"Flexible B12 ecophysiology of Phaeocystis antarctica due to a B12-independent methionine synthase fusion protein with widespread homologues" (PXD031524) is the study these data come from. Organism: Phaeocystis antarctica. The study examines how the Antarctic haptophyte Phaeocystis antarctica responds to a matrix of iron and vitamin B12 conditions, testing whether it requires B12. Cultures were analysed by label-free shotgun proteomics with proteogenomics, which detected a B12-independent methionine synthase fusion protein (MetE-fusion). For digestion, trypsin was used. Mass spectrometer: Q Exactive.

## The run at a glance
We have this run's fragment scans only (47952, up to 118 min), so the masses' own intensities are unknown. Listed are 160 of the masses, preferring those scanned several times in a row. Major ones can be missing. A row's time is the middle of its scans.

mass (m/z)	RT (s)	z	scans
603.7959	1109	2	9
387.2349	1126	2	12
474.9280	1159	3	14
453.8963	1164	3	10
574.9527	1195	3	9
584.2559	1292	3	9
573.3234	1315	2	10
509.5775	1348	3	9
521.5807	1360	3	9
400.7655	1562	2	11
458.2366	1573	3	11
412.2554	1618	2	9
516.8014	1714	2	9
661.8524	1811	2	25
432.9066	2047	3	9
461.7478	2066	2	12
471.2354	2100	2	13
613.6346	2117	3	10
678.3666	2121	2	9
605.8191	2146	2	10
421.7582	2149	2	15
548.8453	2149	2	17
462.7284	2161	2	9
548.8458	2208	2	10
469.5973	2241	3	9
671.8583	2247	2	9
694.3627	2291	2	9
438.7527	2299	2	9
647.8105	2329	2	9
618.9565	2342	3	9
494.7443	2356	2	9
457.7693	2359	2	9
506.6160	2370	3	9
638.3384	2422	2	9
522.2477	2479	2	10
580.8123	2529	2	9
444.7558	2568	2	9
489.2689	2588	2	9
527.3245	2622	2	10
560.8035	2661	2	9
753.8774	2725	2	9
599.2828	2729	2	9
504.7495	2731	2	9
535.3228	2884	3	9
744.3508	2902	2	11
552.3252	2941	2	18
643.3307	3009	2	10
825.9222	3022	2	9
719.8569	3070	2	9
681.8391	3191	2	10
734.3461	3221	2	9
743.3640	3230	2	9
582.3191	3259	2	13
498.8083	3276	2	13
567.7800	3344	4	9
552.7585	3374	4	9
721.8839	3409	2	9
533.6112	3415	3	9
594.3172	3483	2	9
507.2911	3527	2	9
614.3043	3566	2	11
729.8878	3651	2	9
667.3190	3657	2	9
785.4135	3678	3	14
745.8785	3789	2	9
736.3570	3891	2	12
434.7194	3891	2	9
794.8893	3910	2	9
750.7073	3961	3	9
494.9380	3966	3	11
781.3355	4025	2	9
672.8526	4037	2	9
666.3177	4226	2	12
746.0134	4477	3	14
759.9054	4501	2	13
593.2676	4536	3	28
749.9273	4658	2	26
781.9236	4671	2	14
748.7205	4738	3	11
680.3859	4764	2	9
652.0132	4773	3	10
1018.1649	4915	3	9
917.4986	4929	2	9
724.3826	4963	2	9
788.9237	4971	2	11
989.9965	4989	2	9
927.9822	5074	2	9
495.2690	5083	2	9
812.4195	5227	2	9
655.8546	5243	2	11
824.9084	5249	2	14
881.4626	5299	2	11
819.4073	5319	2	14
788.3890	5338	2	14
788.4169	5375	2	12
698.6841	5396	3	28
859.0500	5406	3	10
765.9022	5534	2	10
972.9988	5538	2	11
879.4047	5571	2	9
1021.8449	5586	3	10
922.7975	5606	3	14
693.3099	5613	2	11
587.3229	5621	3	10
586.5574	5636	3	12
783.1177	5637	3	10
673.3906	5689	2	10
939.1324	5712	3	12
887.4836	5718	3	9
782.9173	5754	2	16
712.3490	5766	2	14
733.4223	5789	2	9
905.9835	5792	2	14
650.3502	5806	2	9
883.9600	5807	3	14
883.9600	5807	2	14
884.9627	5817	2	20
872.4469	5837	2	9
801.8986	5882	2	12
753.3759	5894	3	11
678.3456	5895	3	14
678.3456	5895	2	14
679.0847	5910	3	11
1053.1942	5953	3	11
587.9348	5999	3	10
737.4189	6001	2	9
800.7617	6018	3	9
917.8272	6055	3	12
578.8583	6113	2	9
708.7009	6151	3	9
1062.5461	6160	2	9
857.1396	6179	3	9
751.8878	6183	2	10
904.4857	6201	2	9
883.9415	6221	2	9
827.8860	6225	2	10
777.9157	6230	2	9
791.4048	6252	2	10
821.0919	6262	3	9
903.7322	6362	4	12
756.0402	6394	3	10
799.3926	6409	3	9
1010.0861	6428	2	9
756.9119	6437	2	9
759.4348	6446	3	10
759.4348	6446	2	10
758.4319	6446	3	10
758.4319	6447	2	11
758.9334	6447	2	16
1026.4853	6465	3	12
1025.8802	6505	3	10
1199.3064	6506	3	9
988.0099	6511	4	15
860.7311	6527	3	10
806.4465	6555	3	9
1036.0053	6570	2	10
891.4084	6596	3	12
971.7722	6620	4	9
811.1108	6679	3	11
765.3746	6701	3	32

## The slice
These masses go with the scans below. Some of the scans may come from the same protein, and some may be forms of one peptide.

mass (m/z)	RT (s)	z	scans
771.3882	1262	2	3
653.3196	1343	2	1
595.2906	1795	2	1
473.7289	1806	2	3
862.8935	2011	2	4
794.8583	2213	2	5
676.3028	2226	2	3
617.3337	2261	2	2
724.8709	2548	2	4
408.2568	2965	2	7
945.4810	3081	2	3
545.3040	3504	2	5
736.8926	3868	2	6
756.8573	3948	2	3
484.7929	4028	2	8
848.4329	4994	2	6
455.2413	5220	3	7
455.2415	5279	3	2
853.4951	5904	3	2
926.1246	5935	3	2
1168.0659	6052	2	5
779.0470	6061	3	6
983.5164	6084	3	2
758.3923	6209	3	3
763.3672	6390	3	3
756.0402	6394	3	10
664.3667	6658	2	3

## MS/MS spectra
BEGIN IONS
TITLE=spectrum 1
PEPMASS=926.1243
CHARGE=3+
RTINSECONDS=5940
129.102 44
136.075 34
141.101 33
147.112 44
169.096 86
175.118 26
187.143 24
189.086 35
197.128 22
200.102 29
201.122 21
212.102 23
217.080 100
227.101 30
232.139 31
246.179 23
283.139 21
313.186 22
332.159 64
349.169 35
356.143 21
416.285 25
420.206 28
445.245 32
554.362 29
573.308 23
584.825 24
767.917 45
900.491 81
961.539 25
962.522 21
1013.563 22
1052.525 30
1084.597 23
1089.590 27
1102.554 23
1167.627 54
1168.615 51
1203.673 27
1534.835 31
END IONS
Sequence: IFM[+15.9949]GNVNPNAFNPEEALGGVNIVEGR isolated at M+2
Confidence: 45%
Runners-up: LTNDEVETQLTALAERDDDLLASDK isolated at M+1 (15%); another sequence or form (40%)
Another sequence also explains some of the peaks.
Protein: Uncharacterized protein (PANT1444_LOCUS1888, A0A7S0HAM3), if the peptide is right
Explained peaks (first sequence):
175.118: y1
232.139: y2
900.491: y9
1013.563: y10
1084.597: y11

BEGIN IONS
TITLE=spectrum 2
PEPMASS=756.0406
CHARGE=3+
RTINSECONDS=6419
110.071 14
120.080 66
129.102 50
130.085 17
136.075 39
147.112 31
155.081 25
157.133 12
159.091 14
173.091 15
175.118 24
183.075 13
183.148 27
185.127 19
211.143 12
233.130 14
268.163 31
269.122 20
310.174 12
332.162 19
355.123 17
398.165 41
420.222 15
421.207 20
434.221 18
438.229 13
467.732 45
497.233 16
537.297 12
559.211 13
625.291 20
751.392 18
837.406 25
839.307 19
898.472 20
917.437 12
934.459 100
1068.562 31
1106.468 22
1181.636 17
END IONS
Sequence: EAGDFGFDPLGLLPGNEVQYK
Confidence: 90%
Protein: Chlorophyll a-b binding protein, chloroplastic (PANT1444_LOCUS4099, A0A7S0E8X2)
Explained peaks:
120.080: imm. F
129.102: y1-18
130.085: y1-17
136.075: imm. Y
147.112: y1
155.081: internal PG
173.091: a2
183.075: b2-18
183.148: internal PL-28
211.143: internal PL
268.163: internal PLG
269.122: internal PGN
310.174: y2
355.123: b4-18
398.165: internal PGNE
420.222: y3-18
421.207: y3-17
438.229: y3
467.732: y8^2
497.233: internal PGNEV
537.297: y4
559.211: b6-18
625.291: internal PGNEVQ
837.406: y7
839.307: b8
917.437: y8-17
934.459: y8
1106.468: b11
Apparently also in the isolation window: LAM[+15.9949]IGIFGFLAESK, 2+, precursor 756.91. Ions: b2 185.127, b3 332.162, y4 434.221, y7 751.392, y10 1068.562

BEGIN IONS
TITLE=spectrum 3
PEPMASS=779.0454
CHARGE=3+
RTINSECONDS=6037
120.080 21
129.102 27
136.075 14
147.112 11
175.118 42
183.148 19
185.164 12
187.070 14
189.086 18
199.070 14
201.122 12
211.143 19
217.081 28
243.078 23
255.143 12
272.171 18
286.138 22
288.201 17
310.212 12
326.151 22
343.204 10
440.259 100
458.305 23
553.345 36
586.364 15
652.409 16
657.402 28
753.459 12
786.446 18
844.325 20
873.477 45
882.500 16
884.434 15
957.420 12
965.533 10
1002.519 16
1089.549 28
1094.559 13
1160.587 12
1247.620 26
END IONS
Sequence: SEGETEAASILSASESEAQGLLR
Confidence: 99%
Protein: Uncharacterized protein (PANT1444_LOCUS7930, A0A7S0EG51)
Explained peaks:
175.118: y1
187.070: internal EG
189.086: a2
199.070: b2-18
201.122: internal SI
217.081: b2
288.201: y2
458.305: y4
586.364: y5
657.402: y6
786.446: y7
844.325: b9-18
873.477: y8
957.420: b10-18
1002.519: y9
1089.549: y10
1160.587: y11
1247.620: y12

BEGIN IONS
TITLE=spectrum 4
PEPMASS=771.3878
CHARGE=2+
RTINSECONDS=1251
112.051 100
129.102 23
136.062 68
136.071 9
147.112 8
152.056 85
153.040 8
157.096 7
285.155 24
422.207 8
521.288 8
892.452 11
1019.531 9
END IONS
Sequence: VGQVHEGQLATM[+15.9949]QK
Confidence: 99%
Protein: 50S ribosomal protein L35 (PANT1444_LOCUS186, A0A7S0H8E6)
Explained peaks:
129.102: a2
147.112: y1
157.096: b2
285.155: b3
422.207: y3
521.288: b5
892.452: y8
1019.531: b10

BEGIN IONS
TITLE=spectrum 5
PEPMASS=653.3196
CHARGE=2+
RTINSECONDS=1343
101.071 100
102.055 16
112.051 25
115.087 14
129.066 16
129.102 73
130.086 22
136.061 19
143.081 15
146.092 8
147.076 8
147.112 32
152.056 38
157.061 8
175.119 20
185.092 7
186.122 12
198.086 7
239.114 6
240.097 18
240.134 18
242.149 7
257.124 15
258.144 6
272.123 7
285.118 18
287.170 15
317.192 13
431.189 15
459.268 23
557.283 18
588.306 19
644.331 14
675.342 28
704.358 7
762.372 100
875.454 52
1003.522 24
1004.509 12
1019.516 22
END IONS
Sequence: SSQQLSSEAAAAR
Confidence: 90%
Protein: Uncharacterized protein (PANT1444_LOCUS7930, A0A7S0EG51)
Explained peaks:
101.071: imm. Q
102.055: imm. E
147.076: a2
157.061: b2-18
175.119: y1
272.123: internal EAA
285.118: b3-18
317.192: y3
431.189: b4
459.268: y5
557.283: y11-18^2
588.306: y6
675.342: y7
762.372: y8
875.454: y9
1003.522: y10

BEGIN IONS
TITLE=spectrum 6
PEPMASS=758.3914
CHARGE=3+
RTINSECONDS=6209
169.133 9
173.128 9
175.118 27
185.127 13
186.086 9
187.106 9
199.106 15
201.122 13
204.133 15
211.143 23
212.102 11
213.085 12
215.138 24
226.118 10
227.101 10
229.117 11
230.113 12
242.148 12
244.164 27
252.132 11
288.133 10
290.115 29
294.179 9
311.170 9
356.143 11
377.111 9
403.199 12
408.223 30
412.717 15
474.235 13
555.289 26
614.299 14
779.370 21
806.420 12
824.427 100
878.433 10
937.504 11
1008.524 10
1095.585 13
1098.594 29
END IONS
Sequence: AAM[+15.9949]LAFSAVATQSALPTAFGFGK
Confidence: 99%
Protein: Chlorophyll a-b binding protein, chloroplastic (PANT1444_LOCUS4099, A0A7S0E8X2)
Explained peaks:
185.127: internal LA
187.106: y2-17
199.106: internal PT
204.133: y2
211.143: internal LP
212.102: internal TQ-18
226.118: b3-64
230.113: internal TQ
242.148: internal AVA
290.115: b3
403.199: b4
408.223: y4
412.717: y8^2
474.235: b5
555.289: y5
779.370: b8
806.420: y8-18
824.427: y8
878.433: b9
937.504: y9
1095.585: y11

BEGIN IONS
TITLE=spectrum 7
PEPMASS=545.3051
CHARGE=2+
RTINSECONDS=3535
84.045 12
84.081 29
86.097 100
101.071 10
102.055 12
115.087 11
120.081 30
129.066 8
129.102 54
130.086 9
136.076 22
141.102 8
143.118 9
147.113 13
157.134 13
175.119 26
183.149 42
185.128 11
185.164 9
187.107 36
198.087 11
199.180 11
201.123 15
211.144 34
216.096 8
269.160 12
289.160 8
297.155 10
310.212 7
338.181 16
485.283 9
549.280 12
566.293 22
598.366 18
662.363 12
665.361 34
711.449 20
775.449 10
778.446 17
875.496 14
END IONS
Sequence: DVPLVVEYR
Confidence: 90%
Protein: DNA sliding clamp PCNA (PANT1444_LOCUS20994, A0A7S0NGB5)
Explained peaks:
84.045: imm. E-18
86.097: imm. L/I
102.055: imm. E
136.076: imm. Y
175.119: y1
187.107: a2
310.212: internal VPL
338.181: y2
566.293: y4
665.361: y5
778.446: y6
875.496: y7

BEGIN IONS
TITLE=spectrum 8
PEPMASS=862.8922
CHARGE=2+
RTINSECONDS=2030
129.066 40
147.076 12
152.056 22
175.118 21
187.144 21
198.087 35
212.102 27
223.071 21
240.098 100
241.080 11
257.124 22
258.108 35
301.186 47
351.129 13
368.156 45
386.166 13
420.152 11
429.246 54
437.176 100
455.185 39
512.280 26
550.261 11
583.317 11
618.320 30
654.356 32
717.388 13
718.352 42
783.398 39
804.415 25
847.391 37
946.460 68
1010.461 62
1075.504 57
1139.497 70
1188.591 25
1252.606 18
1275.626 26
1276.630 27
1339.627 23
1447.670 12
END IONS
Sequence: EQQSLEYEAAM[+15.9949]GAGPK
Confidence: 99%
Protein: Mitochondrial import receptor subunit TOM22 homolog (PANT1444_LOCUS21094, A0A7S0I5D2)
Explained peaks:
129.066: internal GA
240.098: b2-18
241.080: b2-17
257.124: internal QQ
258.108: b2
301.186: y3
368.156: b3-18
386.166: b3
429.246: y5
455.185: b4-18
512.280: y6-64
583.317: y7-64
654.356: y8-64
718.352: y8
783.398: y9-64
847.391: y9
946.460: y10-64
1010.461: y10
1075.504: y11-64
1139.497: y11
1188.591: y12-64
1275.626: y13-64
1276.630: y13-64 iso1
1339.627: y13

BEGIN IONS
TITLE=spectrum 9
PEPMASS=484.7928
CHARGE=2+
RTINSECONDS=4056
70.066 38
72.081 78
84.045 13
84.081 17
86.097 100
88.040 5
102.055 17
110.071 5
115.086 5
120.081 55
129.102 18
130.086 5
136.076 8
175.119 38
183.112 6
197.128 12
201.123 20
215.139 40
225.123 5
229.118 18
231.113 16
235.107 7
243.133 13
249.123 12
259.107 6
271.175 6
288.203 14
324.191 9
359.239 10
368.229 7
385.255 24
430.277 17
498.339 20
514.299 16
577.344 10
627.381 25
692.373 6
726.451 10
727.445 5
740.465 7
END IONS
Sequence: ELVELPLR
Confidence: 99%
Protein: Vesicle-fusing ATPase (PANT1444_LOCUS8170, A0A7S0HIX5)
Explained peaks:
70.066: imm. P
72.081: imm. V
84.045: imm. E-18
86.097: imm. L/I
102.055: a1
175.119: y1
201.123: internal VE-28
215.139: a2
225.123: b2-18
229.118: internal VE
243.133: b2
271.175: y2-17
288.203: y2
324.191: b3-18
368.229: y3-17
385.255: y3
498.339: y4
627.381: y5
726.451: y6

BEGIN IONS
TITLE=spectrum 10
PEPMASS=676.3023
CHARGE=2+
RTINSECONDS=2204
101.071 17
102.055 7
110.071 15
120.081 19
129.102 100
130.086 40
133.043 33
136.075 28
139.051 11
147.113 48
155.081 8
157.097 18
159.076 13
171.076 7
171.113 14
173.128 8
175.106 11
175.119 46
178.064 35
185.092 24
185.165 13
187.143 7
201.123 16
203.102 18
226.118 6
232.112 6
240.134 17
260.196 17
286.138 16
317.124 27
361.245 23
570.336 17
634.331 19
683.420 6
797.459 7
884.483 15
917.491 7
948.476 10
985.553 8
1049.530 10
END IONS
Sequence: C[+57.0215]C[+57.0215]NNDDIVTLK
Confidence: 90%
Protein: DNA sliding clamp PCNA (PANT1444_LOCUS20994, A0A7S0NGB5)
Explained peaks:
129.102: y1-18
130.086: y1-17
133.043: a1
147.113: y1
260.196: y2
361.245: y3
917.491: y8

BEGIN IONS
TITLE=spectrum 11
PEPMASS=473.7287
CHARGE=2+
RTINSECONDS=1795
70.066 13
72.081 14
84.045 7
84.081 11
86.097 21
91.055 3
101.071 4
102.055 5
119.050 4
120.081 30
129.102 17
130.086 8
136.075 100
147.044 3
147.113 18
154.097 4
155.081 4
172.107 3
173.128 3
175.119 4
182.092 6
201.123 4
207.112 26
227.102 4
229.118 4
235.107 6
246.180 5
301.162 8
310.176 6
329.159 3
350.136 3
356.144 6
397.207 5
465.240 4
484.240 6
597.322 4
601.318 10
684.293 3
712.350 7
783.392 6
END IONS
Sequence: YADLSSYK
Confidence: 99%
Protein: Chlorophyll a-b binding protein, chloroplastic (PANT1444_LOCUS4099, A0A7S0E8X2)
Explained peaks:
84.081: imm. K-17
86.097: imm. L/I
129.102: y1-18
130.086: y1-17
136.075: imm. Y
147.113: y1
173.128: internal LS-28
201.123: internal LS
207.112: a2
229.118: internal DL
235.107: b2
310.176: y2
350.136: b3
397.207: y3
484.240: y4
597.322: y5
712.350: y6
783.392: y7

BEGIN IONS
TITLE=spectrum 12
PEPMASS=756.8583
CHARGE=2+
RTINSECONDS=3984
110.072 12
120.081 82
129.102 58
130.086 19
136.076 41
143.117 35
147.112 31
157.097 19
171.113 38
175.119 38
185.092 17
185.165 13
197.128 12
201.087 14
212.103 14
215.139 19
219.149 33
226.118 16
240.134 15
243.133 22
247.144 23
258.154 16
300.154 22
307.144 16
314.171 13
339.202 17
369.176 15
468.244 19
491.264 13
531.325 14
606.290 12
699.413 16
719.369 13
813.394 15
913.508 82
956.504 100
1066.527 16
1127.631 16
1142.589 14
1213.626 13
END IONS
Sequence: VFAEM[+15.9949]EALDLAC[+57.0215]K
Confidence: 99%
Protein: Uncharacterized protein (PANT1444_LOCUS2509, A0A7S0HBH7)
Explained peaks:
120.081: imm. F
129.102: y1-18
130.086: y1-17
147.112: y1
219.149: a2
247.144: b2
300.154: internal ALD
307.144: y2
314.171: internal EAL
491.264: y4
606.290: y5
719.369: y6

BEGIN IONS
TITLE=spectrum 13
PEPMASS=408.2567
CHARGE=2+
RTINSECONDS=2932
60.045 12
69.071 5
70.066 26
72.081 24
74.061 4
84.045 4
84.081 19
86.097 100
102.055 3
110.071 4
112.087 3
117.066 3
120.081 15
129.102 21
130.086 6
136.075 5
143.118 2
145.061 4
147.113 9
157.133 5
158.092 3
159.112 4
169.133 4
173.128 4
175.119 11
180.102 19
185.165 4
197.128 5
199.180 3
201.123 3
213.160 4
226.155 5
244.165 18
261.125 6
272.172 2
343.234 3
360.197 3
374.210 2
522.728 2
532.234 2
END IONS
Sequence: LM[+15.9949]LVVPK
Confidence: 99%
Protein: 50S ribosomal protein L35 (PANT1444_LOCUS186, A0A7S0H8E6)
Explained peaks:
70.066: imm. P
72.081: imm. V
84.081: imm. K-17
86.097: imm. L/I
129.102: y1-18
130.086: y1-17
147.113: y1
185.165: internal LV-28
197.128: b2-64
213.160: internal LV
226.155: y2-18
244.165: y2
261.125: b2
343.234: y3
360.197: internal M[+15.9949]LV
374.210: b3

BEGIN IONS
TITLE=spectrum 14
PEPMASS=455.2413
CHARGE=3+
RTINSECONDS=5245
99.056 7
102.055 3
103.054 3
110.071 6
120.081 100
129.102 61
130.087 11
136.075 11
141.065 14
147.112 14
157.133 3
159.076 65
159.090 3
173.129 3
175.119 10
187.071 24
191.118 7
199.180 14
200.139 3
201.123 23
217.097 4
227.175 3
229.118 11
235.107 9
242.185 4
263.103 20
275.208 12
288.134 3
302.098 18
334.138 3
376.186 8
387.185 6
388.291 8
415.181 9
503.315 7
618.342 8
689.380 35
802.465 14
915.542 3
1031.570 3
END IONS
Sequence: DAFDLIADDLKK
Confidence: 99%
Protein: Uncharacterized protein (PANT1444_LOCUS19999, A0A7S0NEY2)
Explained peaks:
120.081: imm. F
129.102: y1-18
130.087: y1-17
147.112: y1
159.076: a2
187.071: b2
199.180: internal LI-28
201.123: internal DL-28
227.175: internal LI
229.118: internal DL
235.107: internal FD-28
242.185: internal LK
263.103: internal FD
275.208: y2
302.098: internal ADD
334.138: b3
376.186: internal FDL
388.291: y3
415.181: internal IADD
503.315: y4
618.342: y5
689.380: y6
802.465: y7
915.542: y8

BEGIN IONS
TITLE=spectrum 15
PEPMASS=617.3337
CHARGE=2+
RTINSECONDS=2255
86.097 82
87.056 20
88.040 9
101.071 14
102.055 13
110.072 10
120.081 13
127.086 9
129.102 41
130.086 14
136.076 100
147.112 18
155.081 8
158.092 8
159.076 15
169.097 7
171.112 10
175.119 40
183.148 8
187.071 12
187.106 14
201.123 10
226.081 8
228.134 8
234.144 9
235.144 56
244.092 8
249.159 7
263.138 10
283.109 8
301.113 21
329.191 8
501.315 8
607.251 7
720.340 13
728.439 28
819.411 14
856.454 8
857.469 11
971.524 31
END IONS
Sequence: YVNEGGIQVVR
Confidence: 99%
Protein: Uncharacterized protein (PANT1444_LOCUS18590, A0A7S0ND48)
Explained peaks:
86.097: imm. L/I
87.056: imm. N
101.071: imm. Q
102.055: imm. E
136.076: imm. Y
158.092: y1-17
159.076: internal EG-28
171.112: internal GI
175.119: y1
187.071: internal EG
226.081: internal NE-18
228.134: internal QV
235.144: a2
244.092: internal NE
263.138: b2
301.113: internal NEG
501.315: y4
728.439: y7
971.524: y9

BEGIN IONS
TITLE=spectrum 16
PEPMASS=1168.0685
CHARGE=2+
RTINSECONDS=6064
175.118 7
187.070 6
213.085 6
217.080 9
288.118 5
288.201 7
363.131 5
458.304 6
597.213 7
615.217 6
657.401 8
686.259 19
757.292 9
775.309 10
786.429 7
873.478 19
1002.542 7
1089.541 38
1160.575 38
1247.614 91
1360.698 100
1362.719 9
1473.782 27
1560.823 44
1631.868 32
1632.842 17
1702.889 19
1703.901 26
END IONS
The same neutral mass as scan 3, in a different charge state and at about the same time. Recurring here: that scan's y1, y2, y4, y6, y8, y10, y11 and y12.
Sequence: SEGETEAASILSASESEAQGLLR
Confidence: 99%
Protein: Uncharacterized protein (PANT1444_LOCUS7930, A0A7S0EG51)
Explained peaks:
175.118: y1
187.070: internal EG
217.080: b2
288.118: internal GET
288.201: y2
458.304: y4
615.217: b6-18
657.401: y6
686.259: b7-18
757.292: b8-18
775.309: b8
873.478: y8
1089.541: y10
1160.575: y11
1247.614: y12
1360.698: y13
1473.782: y14
1560.823: y15
1702.889: y17
1703.901: y17 iso1

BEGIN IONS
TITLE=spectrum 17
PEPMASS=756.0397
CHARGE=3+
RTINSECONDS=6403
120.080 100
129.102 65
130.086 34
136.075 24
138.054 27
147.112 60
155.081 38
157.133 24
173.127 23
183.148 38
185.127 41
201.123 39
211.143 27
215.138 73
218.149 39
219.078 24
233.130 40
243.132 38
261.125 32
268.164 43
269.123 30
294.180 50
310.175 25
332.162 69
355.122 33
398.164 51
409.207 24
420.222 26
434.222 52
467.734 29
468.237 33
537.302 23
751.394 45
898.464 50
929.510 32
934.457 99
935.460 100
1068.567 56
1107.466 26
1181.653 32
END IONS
Same precursor as scan 2 and at about the same time. Shared peaks include scan 2's y1, y2, y4, y8 and y8^2.
Sequence: EAGDFGFDPLGLLPGNEVQYK
Confidence: 60%
Runners-up: another sequence or form (40%)
Protein: Chlorophyll a-b binding protein, chloroplastic (PANT1444_LOCUS4099, A0A7S0E8X2), if the peptide is right
Explained peaks:
120.080: imm. F
129.102: y1-18
130.086: y1-17
136.075: imm. Y
147.112: y1
268.164: internal PLG
269.123: internal PGN
310.175: y2
355.122: b4-18
398.164: internal PGNE
420.222: y3-18
467.734: y8^2
468.237: y8^2 iso1
537.302: y4
934.457: y8
935.460: y8 iso1
Apparently also in the isolation window: LAM[+15.9949]IGIFGFLAESK, 2+, precursor 756.91. Ions: b2 185.127, b3 332.162, y4 434.222, y7 751.394, y8 898.464, y10 1068.567, y11 1181.653

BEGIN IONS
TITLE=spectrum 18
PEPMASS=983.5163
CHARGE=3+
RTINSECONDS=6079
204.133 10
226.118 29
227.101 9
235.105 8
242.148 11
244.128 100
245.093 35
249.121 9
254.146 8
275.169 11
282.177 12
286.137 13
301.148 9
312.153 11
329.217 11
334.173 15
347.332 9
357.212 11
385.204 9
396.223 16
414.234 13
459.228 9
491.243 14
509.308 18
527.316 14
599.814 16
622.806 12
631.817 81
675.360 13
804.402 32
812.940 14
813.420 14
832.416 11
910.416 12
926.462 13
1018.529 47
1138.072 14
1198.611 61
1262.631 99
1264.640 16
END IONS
Sequence: TAAIGLLDSKPQTFGSVPM[+15.9949]TIEAISEAGK
Confidence: 90%
Protein: Uncharacterized protein (PANT1444_LOCUS19999, A0A7S0NEY2)
Explained peaks:
204.133: y2
226.118: b3-18
242.148: internal AIG
244.128: b3
245.093: internal PM[+15.9949]
249.121: internal TF
275.169: y3
329.217: a4
357.212: b4
396.223: b5-18
414.234: b5
459.228: internal PM[+15.9949]TI
491.243: y5
509.308: b6-18
527.316: b6
599.814: y12-64^2
622.806: y12-18^2
631.817: y12^2
675.360: y7
804.402: y8
1018.529: y10
1262.631: y12
1264.640: b25-17^2

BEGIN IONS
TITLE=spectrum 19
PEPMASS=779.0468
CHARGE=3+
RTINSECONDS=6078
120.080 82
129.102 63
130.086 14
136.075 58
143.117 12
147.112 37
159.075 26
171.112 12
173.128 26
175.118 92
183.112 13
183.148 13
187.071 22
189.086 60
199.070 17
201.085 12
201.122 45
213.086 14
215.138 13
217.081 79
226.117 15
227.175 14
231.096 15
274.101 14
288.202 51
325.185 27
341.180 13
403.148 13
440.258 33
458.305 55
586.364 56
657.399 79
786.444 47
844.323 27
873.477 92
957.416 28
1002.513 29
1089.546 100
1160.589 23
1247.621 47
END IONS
Same neutral mass as scan 16, at another charge and at about the same time. Recurring here: scan 16's y1, y2, y4, y6, y8, y10, y11 and y12.
Sequence: SEGETEAASILSASESEAQGLLR
Confidence: 99%
Protein: Uncharacterized protein (PANT1444_LOCUS7930, A0A7S0EG51)
Explained peaks:
143.117: internal GL-28
159.075: internal AS
171.112: internal GL
173.128: internal SI-28
175.118: y1
183.112: internal SI-18
187.071: internal EG
189.086: a2
199.070: b2-18
201.085: internal EA
201.122: internal SI
213.086: internal ET-18
217.081: b2
227.175: internal IL
231.096: internal ET
274.101: b3
288.202: y2
403.148: b4
458.305: y4
586.364: y5
657.399: y6
786.444: y7
844.323: b9-18
873.477: y8
957.416: b10-18
1002.513: y9
1089.546: y10
1160.589: y11
1247.621: y12

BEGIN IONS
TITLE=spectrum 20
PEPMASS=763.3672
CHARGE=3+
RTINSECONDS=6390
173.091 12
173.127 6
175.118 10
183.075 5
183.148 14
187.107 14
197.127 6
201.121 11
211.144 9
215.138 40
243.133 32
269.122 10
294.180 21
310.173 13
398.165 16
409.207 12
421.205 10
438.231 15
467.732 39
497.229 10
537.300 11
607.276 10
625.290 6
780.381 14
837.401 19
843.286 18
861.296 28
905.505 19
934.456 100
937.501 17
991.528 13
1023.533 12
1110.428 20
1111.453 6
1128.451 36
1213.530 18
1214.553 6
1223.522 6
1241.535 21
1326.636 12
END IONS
Sequence: EAGDFGFDPLGLLPGNEVQYK + a sodium ion in place of a proton (+21.982 Da) (site open)
Confidence: 40%
Runners-up: another sequence or form (60%)
Protein: Chlorophyll a-b binding protein, chloroplastic (PANT1444_LOCUS4099, A0A7S0E8X2), if the peptide is right
Explained peaks:
173.091: a2
183.075: b2-18
183.148: internal PL-28
211.144: internal PL
269.122: internal PGN
310.173: y2
398.165: internal PGNE
421.205: y3-17
438.231: y3
467.732: y8^2
497.229: internal PGNEV
537.300: y4
625.290: internal PGNEVQ
780.381: y6
837.401: y7
843.286: b8-18
861.296: b8
934.456: y8
1128.451: b11
1223.522: b12-18
1241.535: b12

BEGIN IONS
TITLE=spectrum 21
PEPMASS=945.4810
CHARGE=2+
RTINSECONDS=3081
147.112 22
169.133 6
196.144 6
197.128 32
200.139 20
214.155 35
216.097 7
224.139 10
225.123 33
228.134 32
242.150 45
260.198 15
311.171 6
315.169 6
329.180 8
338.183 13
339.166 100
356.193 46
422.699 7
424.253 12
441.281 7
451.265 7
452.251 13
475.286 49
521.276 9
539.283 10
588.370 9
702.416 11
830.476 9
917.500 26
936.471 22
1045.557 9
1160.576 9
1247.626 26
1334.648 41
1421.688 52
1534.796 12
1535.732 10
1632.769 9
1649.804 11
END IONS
Sequence: QLNLSSSDQSQNLSQLK
Confidence: 99%
Protein: Preprotein translocase subunit SecY (secY, G9FI77)
Explained peaks:
147.112: y1
200.139: internal LN-28
214.155: a2
216.097: internal QS
224.139: b2-18
225.123: b2-17
228.134: internal LN
242.150: b2
260.198: y2
311.171: internal LSQ-18
329.180: internal LSQ
338.183: b3-18
339.166: b3-17
356.193: b3
451.265: b4-18
452.251: b4-17
475.286: y4
539.283: b5-17
588.370: y5
702.416: y6
830.476: y7
917.500: y8
936.471: precursor-18^2
1045.557: y9
1160.576: y10
1247.626: y11
1334.648: y12
1421.688: y13
1534.796: y14

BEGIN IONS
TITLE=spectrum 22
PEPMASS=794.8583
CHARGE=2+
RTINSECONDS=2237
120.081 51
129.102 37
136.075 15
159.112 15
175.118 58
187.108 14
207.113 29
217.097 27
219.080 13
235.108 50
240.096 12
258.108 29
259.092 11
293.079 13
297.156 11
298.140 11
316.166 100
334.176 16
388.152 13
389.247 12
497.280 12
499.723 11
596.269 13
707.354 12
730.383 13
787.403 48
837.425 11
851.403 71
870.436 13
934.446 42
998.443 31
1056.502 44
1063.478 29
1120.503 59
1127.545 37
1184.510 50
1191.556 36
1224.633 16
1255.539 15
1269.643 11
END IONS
Sequence: FSVAGEM[+15.9949]GSGNM[+15.9949]TLR
Confidence: 99%
Protein: DNA sliding clamp PCNA (PANT1444_LOCUS20994, A0A7S0NGB5)
Explained peaks:
120.081: imm. F
159.112: internal SV-28
175.118: y1
187.108: internal SV
207.113: a2
217.097: b2-18
235.108: b2
240.096: internal AGE-18
258.108: internal AGE
316.166: b3-18
334.176: b3
389.247: y3
499.723: y9^2
707.354: y6
730.383: y7-64
787.403: y8-64
851.403: y8
934.446: y9-64
998.443: y9
1063.478: y10-64
1120.503: y11-64
1184.510: y11
1255.539: y12

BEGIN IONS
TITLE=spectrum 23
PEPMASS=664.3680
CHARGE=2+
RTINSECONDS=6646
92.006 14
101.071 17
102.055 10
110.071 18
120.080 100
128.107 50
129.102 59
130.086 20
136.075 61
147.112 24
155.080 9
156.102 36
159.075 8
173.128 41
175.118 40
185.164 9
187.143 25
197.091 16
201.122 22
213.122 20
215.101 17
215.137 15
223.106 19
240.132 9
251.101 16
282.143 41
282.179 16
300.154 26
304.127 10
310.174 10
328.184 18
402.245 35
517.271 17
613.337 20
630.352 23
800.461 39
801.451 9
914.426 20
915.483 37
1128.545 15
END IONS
Sequence: [+42.0106]-IGSIDGLLDNLR
Confidence: 90%
Protein: Protein translocase subunit SecA (PANT1444_LOCUS21995, A0A7S0NGF1)
Explained peaks:
128.107: a1
156.102: b1
175.118: y1
213.122: b2
282.143: b3-18
300.154: b3
402.245: y3
517.271: y4
630.352: y5
800.461: y7
915.483: y8

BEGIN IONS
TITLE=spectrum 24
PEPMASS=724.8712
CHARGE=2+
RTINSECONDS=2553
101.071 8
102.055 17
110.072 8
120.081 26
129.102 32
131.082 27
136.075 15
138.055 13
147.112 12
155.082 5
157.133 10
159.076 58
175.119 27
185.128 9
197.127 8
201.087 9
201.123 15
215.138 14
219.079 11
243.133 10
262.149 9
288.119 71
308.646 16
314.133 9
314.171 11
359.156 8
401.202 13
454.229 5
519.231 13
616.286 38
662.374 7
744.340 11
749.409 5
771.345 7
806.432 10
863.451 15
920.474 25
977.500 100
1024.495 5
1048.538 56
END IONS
Sequence: SAELAGGGGSSSLLSR
Confidence: 99%
Protein: Uncharacterized protein (PANT1444_LOCUS19999, A0A7S0NEY2)
Explained peaks:
102.055: imm. E
131.082: a2
157.133: internal LA-28
159.076: b2
175.119: y1
185.128: internal LA
201.087: internal AE
201.123: internal SL
215.138: internal EL-28
243.133: internal EL
262.149: y2
288.119: b3
314.171: internal AEL
401.202: b4
454.229: b5-18
662.374: y6
749.409: y7
806.432: y8
863.451: y9
920.474: y10
977.500: y11
1048.538: y12

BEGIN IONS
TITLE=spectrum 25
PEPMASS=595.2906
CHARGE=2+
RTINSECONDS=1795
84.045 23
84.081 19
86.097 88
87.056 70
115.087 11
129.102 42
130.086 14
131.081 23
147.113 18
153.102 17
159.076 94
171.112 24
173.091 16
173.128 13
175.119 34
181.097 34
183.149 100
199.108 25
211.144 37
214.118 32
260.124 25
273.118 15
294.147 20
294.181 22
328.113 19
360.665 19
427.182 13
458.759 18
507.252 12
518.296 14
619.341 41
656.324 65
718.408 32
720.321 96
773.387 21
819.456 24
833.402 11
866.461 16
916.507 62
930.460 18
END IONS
Sequence: TGTPLPDDVM[+15.9949]K
Confidence: 99%
Protein: Uncharacterized protein (PANT1444_LOCUS1302, A0A7S0DXU7)
Explained peaks:
84.081: imm. K-17
86.097: imm. L/I
129.102: y1-18
130.086: y1-17
131.081: a2
147.113: y1
159.076: b2
260.124: b3
294.147: y2
328.113: internal PDD
360.665: y6^2
427.182: internal PDDV
507.252: y9-18^2
656.324: y6-64
720.321: y6
833.402: y7
866.461: y8-64
930.460: y8

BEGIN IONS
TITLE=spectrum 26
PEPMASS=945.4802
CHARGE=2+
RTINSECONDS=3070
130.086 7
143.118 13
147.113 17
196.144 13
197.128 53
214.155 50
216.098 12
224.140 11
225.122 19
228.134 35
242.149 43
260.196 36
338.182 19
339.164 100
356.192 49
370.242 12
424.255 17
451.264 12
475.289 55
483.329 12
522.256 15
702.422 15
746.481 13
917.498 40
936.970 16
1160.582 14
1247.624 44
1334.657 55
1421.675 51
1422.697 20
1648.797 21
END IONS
The same precursor as scan 21 and at about the same time. The peaks in common include that scan's y2, y4, y6, y8, y10, y11, y12 and y13.
Sequence: QLNLSSSDQSQNLSQLK
Confidence: 99%
Protein: Preprotein translocase subunit SecY (secY, G9FI77)
Explained peaks:
130.086: y1-17
147.113: y1
214.155: a2
216.098: internal QS
224.140: b2-18
225.122: b2-17
228.134: internal LN
242.149: b2
260.196: y2
338.182: b3-18
339.164: b3-17
356.192: b3
370.242: y3-18
451.264: b4-18
475.289: y4
702.422: y6
917.498: y8
936.970: precursor-17^2
1160.582: y10
1247.624: y11
1334.657: y12
1421.675: y13
1648.797: y15

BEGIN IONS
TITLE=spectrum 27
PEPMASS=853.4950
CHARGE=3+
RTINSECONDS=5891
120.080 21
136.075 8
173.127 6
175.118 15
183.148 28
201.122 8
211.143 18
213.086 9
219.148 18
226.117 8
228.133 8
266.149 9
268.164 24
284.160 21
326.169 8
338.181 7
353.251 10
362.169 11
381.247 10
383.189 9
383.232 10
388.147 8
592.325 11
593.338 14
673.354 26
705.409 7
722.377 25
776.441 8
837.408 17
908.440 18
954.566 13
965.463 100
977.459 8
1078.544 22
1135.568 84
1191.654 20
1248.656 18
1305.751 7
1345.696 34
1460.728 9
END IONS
Sequence: no peptide assigned

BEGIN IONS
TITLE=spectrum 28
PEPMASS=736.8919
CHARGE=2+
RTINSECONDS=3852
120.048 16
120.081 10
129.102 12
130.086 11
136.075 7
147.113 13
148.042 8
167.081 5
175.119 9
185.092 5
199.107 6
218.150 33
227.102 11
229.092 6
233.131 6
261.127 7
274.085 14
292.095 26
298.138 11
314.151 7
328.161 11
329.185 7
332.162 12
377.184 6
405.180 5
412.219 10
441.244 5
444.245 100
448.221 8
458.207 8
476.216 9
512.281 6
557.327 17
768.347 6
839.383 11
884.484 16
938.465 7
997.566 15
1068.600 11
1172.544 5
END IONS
Sequence: GSM[+15.9949]LAINNVLPEAK
Confidence: 99%
Protein: Uncharacterized protein (PANT1444_LOCUS2509, A0A7S0HBH7)
Explained peaks:
129.102: y1-18
130.086: y1-17
147.113: y1
199.107: internal PE-28
218.150: y2
227.102: internal PE
229.092: internal NN
233.131: internal M[+15.9949]L-28
261.127: internal M[+15.9949]L
274.085: b3-18
292.095: b3
298.138: internal PEA
328.161: internal NNV
329.185: y3-18
332.162: internal M[+15.9949]LA
377.184: a4
405.180: b4
412.219: b5-64
441.244: internal INNV
444.245: y4
448.221: a5
458.207: b5-18
476.216: b5
557.327: y5
884.484: y8
997.566: y9
1068.600: y10

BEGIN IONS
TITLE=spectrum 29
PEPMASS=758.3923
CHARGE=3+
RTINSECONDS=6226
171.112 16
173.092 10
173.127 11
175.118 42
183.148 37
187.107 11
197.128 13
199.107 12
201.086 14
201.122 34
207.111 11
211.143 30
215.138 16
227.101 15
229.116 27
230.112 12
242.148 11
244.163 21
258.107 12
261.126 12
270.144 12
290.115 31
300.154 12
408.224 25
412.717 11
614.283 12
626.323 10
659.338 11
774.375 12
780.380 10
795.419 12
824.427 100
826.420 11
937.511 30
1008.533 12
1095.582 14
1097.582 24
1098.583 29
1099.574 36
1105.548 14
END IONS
The same precursor as scan 6 and at about the same time. The peaks in common include scan 6's b3, y4, y8, y8^2, y9 and y11.
Sequence: AAM[+15.9949]LAFSAVATQSALPTAFGFGK
Confidence: 90%
Protein: Chlorophyll a-b binding protein, chloroplastic (PANT1444_LOCUS4099, A0A7S0E8X2)
Explained peaks:
187.107: y2-17
242.148: internal AVA
270.144: internal PTA
290.115: b3
408.224: y4
412.717: y8^2
626.323: y6
824.427: y8
937.511: y9
1008.533: y10
1095.582: y11

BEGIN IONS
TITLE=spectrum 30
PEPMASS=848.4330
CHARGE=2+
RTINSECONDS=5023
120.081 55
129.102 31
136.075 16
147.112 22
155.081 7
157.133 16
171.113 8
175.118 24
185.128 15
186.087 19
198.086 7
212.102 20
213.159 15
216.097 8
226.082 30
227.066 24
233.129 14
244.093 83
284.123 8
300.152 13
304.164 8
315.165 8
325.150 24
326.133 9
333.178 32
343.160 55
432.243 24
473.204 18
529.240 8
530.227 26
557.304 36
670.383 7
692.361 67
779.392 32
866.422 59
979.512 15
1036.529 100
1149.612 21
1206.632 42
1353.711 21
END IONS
Sequence: QDVFGIGISSPYVGEK
Confidence: 99%
Protein: Uncharacterized protein (PANT1444_LOCUS2509, A0A7S0HBH7)
Explained peaks:
120.081: imm. F
129.102: y1-18
136.075: imm. Y
147.112: y1
171.113: internal GI
216.097: a2
226.082: b2-18
227.066: b2-17
244.093: b2
304.164: internal VFG
315.165: a3
325.150: b3-18
326.133: b3-17
333.178: y3
343.160: b3
432.243: y4
473.204: b4-17
529.240: b5-18
530.227: b5-17
692.361: y6
779.392: y7
866.422: y8
979.512: y9
1036.529: y10
1149.612: y11
1206.632: y12
1353.711: y13

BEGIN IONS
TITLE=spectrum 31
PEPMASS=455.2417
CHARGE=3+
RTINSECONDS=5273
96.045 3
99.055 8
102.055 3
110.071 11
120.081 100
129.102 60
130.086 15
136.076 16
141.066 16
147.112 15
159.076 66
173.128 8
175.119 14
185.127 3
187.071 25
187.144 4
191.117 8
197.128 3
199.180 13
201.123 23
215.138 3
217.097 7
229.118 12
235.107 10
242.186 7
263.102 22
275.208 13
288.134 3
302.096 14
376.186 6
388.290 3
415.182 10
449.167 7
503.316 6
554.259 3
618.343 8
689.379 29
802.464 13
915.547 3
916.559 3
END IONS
The same precursor as scan 14 and at about the same time. Recurring here: scan 14's y1, y2, y3, y4, y5, y6, y7 and y8.
Sequence: DAFDLIADDLKK
Confidence: 99%
Protein: Uncharacterized protein (PANT1444_LOCUS19999, A0A7S0NEY2)
Explained peaks:
120.081: imm. F
129.102: y1-18
130.086: y1-17
147.112: y1
159.076: a2
185.127: internal IA
187.071: b2
201.123: internal DL-28
229.118: internal DL
235.107: internal FD-28
242.186: internal LK
263.102: internal FD
275.208: y2
302.096: internal ADD
376.186: internal FDL
388.290: y3
415.182: internal IADD
449.167: b4
503.316: y4
618.343: y5
689.379: y6
802.464: y7
915.547: y8

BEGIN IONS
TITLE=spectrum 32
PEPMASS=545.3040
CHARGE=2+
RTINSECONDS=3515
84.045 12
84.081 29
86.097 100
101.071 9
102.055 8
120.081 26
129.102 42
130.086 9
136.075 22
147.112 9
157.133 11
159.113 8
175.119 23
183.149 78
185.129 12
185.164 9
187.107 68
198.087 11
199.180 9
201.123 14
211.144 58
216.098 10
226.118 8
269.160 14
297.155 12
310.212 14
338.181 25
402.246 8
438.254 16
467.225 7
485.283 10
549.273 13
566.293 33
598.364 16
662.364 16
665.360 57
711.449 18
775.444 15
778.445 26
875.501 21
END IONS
The same precursor as scan 7 and at about the same time. The peaks in common include scan 7's y1, y2, y4, y5, y6 and y7.
Sequence: DVPLVVEYR
Confidence: 90%
Protein: DNA sliding clamp PCNA (PANT1444_LOCUS20994, A0A7S0NGB5)
Explained peaks:
84.045: imm. E-18
86.097: imm. L/I
102.055: imm. E
136.075: imm. Y
175.119: y1
183.149: internal PL-28
187.107: a2
211.144: internal PL
310.212: internal VPL
338.181: y2
438.254: y7^2
467.225: y3
566.293: y4
665.360: y5
778.445: y6
875.501: y7

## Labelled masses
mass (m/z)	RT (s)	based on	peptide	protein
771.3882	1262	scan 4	VGQVHEGQLATM[+15.9949]QK	50S ribosomal protein L35 (A0A7S0H8E6)
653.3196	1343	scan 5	SSQQLSSEAAAAR	Uncharacterized protein (A0A7S0EG51)
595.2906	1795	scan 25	TGTPLPDDVM[+15.9949]K	Uncharacterized protein (A0A7S0DXU7)
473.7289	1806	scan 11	YADLSSYK	Chlorophyll a-b binding protein, chloroplastic (A0A7S0E8X2)
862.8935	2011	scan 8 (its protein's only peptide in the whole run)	EQQSLEYEAAM[+15.9949]GAGPK	Mitochondrial import receptor subunit TOM22 homolog (A0A7S0I5D2) (rests on one peptide)
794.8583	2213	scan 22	FSVAGEM[+15.9949]GSGNM[+15.9949]TLR	DNA sliding clamp PCNA (A0A7S0NGB5)
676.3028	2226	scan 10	C[+57.0215]C[+57.0215]NNDDIVTLK	DNA sliding clamp PCNA (A0A7S0NGB5)
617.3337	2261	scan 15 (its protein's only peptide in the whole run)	YVNEGGIQVVR	Uncharacterized protein (A0A7S0ND48) (rests on one peptide)
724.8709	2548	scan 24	SAELAGGGGSSSLLSR	Uncharacterized protein (A0A7S0NEY2)
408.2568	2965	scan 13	LM[+15.9949]LVVPK	50S ribosomal protein L35 (A0A7S0H8E6)
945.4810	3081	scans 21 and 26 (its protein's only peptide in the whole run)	QLNLSSSDQSQNLSQLK	secY (rests on one peptide)
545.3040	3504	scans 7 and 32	DVPLVVEYR	DNA sliding clamp PCNA (A0A7S0NGB5)
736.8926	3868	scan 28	GSM[+15.9949]LAINNVLPEAK	Uncharacterized protein (A0A7S0HBH7)
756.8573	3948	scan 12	VFAEM[+15.9949]EALDLAC[+57.0215]K	Uncharacterized protein (A0A7S0HBH7)
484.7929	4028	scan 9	ELVELPLR	Vesicle-fusing ATPase (A0A7S0HIX5)
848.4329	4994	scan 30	QDVFGIGISSPYVGEK	Uncharacterized protein (A0A7S0HBH7)
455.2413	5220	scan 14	DAFDLIADDLKK	Uncharacterized protein (A0A7S0NEY2)
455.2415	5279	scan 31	DAFDLIADDLKK	Uncharacterized protein (A0A7S0NEY2)
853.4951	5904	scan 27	unassigned	-
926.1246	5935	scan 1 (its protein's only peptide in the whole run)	IFM[+15.9949]GNVNPNAFNPEEALGGVNIVEGR isolated at M+2 (only a guess)	Uncharacterized protein (A0A7S0HAM3), if the peptide is right (rests on one peptide)
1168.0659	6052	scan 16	SEGETEAASILSASESEAQGLLR	Uncharacterized protein (A0A7S0EG51)
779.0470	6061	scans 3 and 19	SEGETEAASILSASESEAQGLLR	Uncharacterized protein (A0A7S0EG51)
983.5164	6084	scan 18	TAAIGLLDSKPQTFGSVPM[+15.9949]TIEAISEAGK	Uncharacterized protein (A0A7S0NEY2)
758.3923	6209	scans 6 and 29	AAM[+15.9949]LAFSAVATQSALPTAFGFGK	Chlorophyll a-b binding protein, chloroplastic (A0A7S0E8X2)
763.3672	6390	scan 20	EAGDFGFDPLGLLPGNEVQYK, carrying a sodium ion in place of a proton (+21.982 Da) at an undetermined site (only a guess)	Chlorophyll a-b binding protein, chloroplastic (A0A7S0E8X2), if the peptide is right
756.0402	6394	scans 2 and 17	EAGDFGFDPLGLLPGNEVQYK	Chlorophyll a-b binding protein, chloroplastic (A0A7S0E8X2)
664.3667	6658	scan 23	[+42.0106]-IGSIDGLLDNLR	Protein translocase subunit SecA (A0A7S0NGF1)

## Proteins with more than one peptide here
- Scans 2, 6, 11 and 29: 3 peptides of Chlorophyll a-b binding protein, chloroplastic (PANT1444_LOCUS4099, A0A7S0E8X2). These scans cover residues 113-120, 168-188 and 197-219 of its 225 residues. Scans 17 and 20 may belong here too.
- Scans 3, 5, 16 and 19: 2 peptides of Uncharacterized protein (PANT1444_LOCUS7930, A0A7S0EG51). These scans cover residues 49-84 of its 160 residues.
- Scans 4 and 13: 2 peptides of 50S ribosomal protein L35 (PANT1444_LOCUS186, A0A7S0H8E6). These scans cover residues 106-126 of its 128 residues.
- Scans 7, 10, 22 and 32: 3 peptides of DNA sliding clamp PCNA (PANT1444_LOCUS20994, A0A7S0NGB5). These scans cover residues 81-91, 169-183 and 233-241 of its 260 residues.
- Scans 12, 28 and 30: 3 peptides of Uncharacterized protein (PANT1444_LOCUS2509, A0A7S0HBH7). These scans cover residues 64-79, 158-171 and 182-194 of its 220 residues.
- Scans 14, 18, 24 and 31: 3 peptides of Uncharacterized protein (PANT1444_LOCUS19999, A0A7S0NEY2). These scans cover residues 81-92, 332-360 and 430-445 of its 475 residues.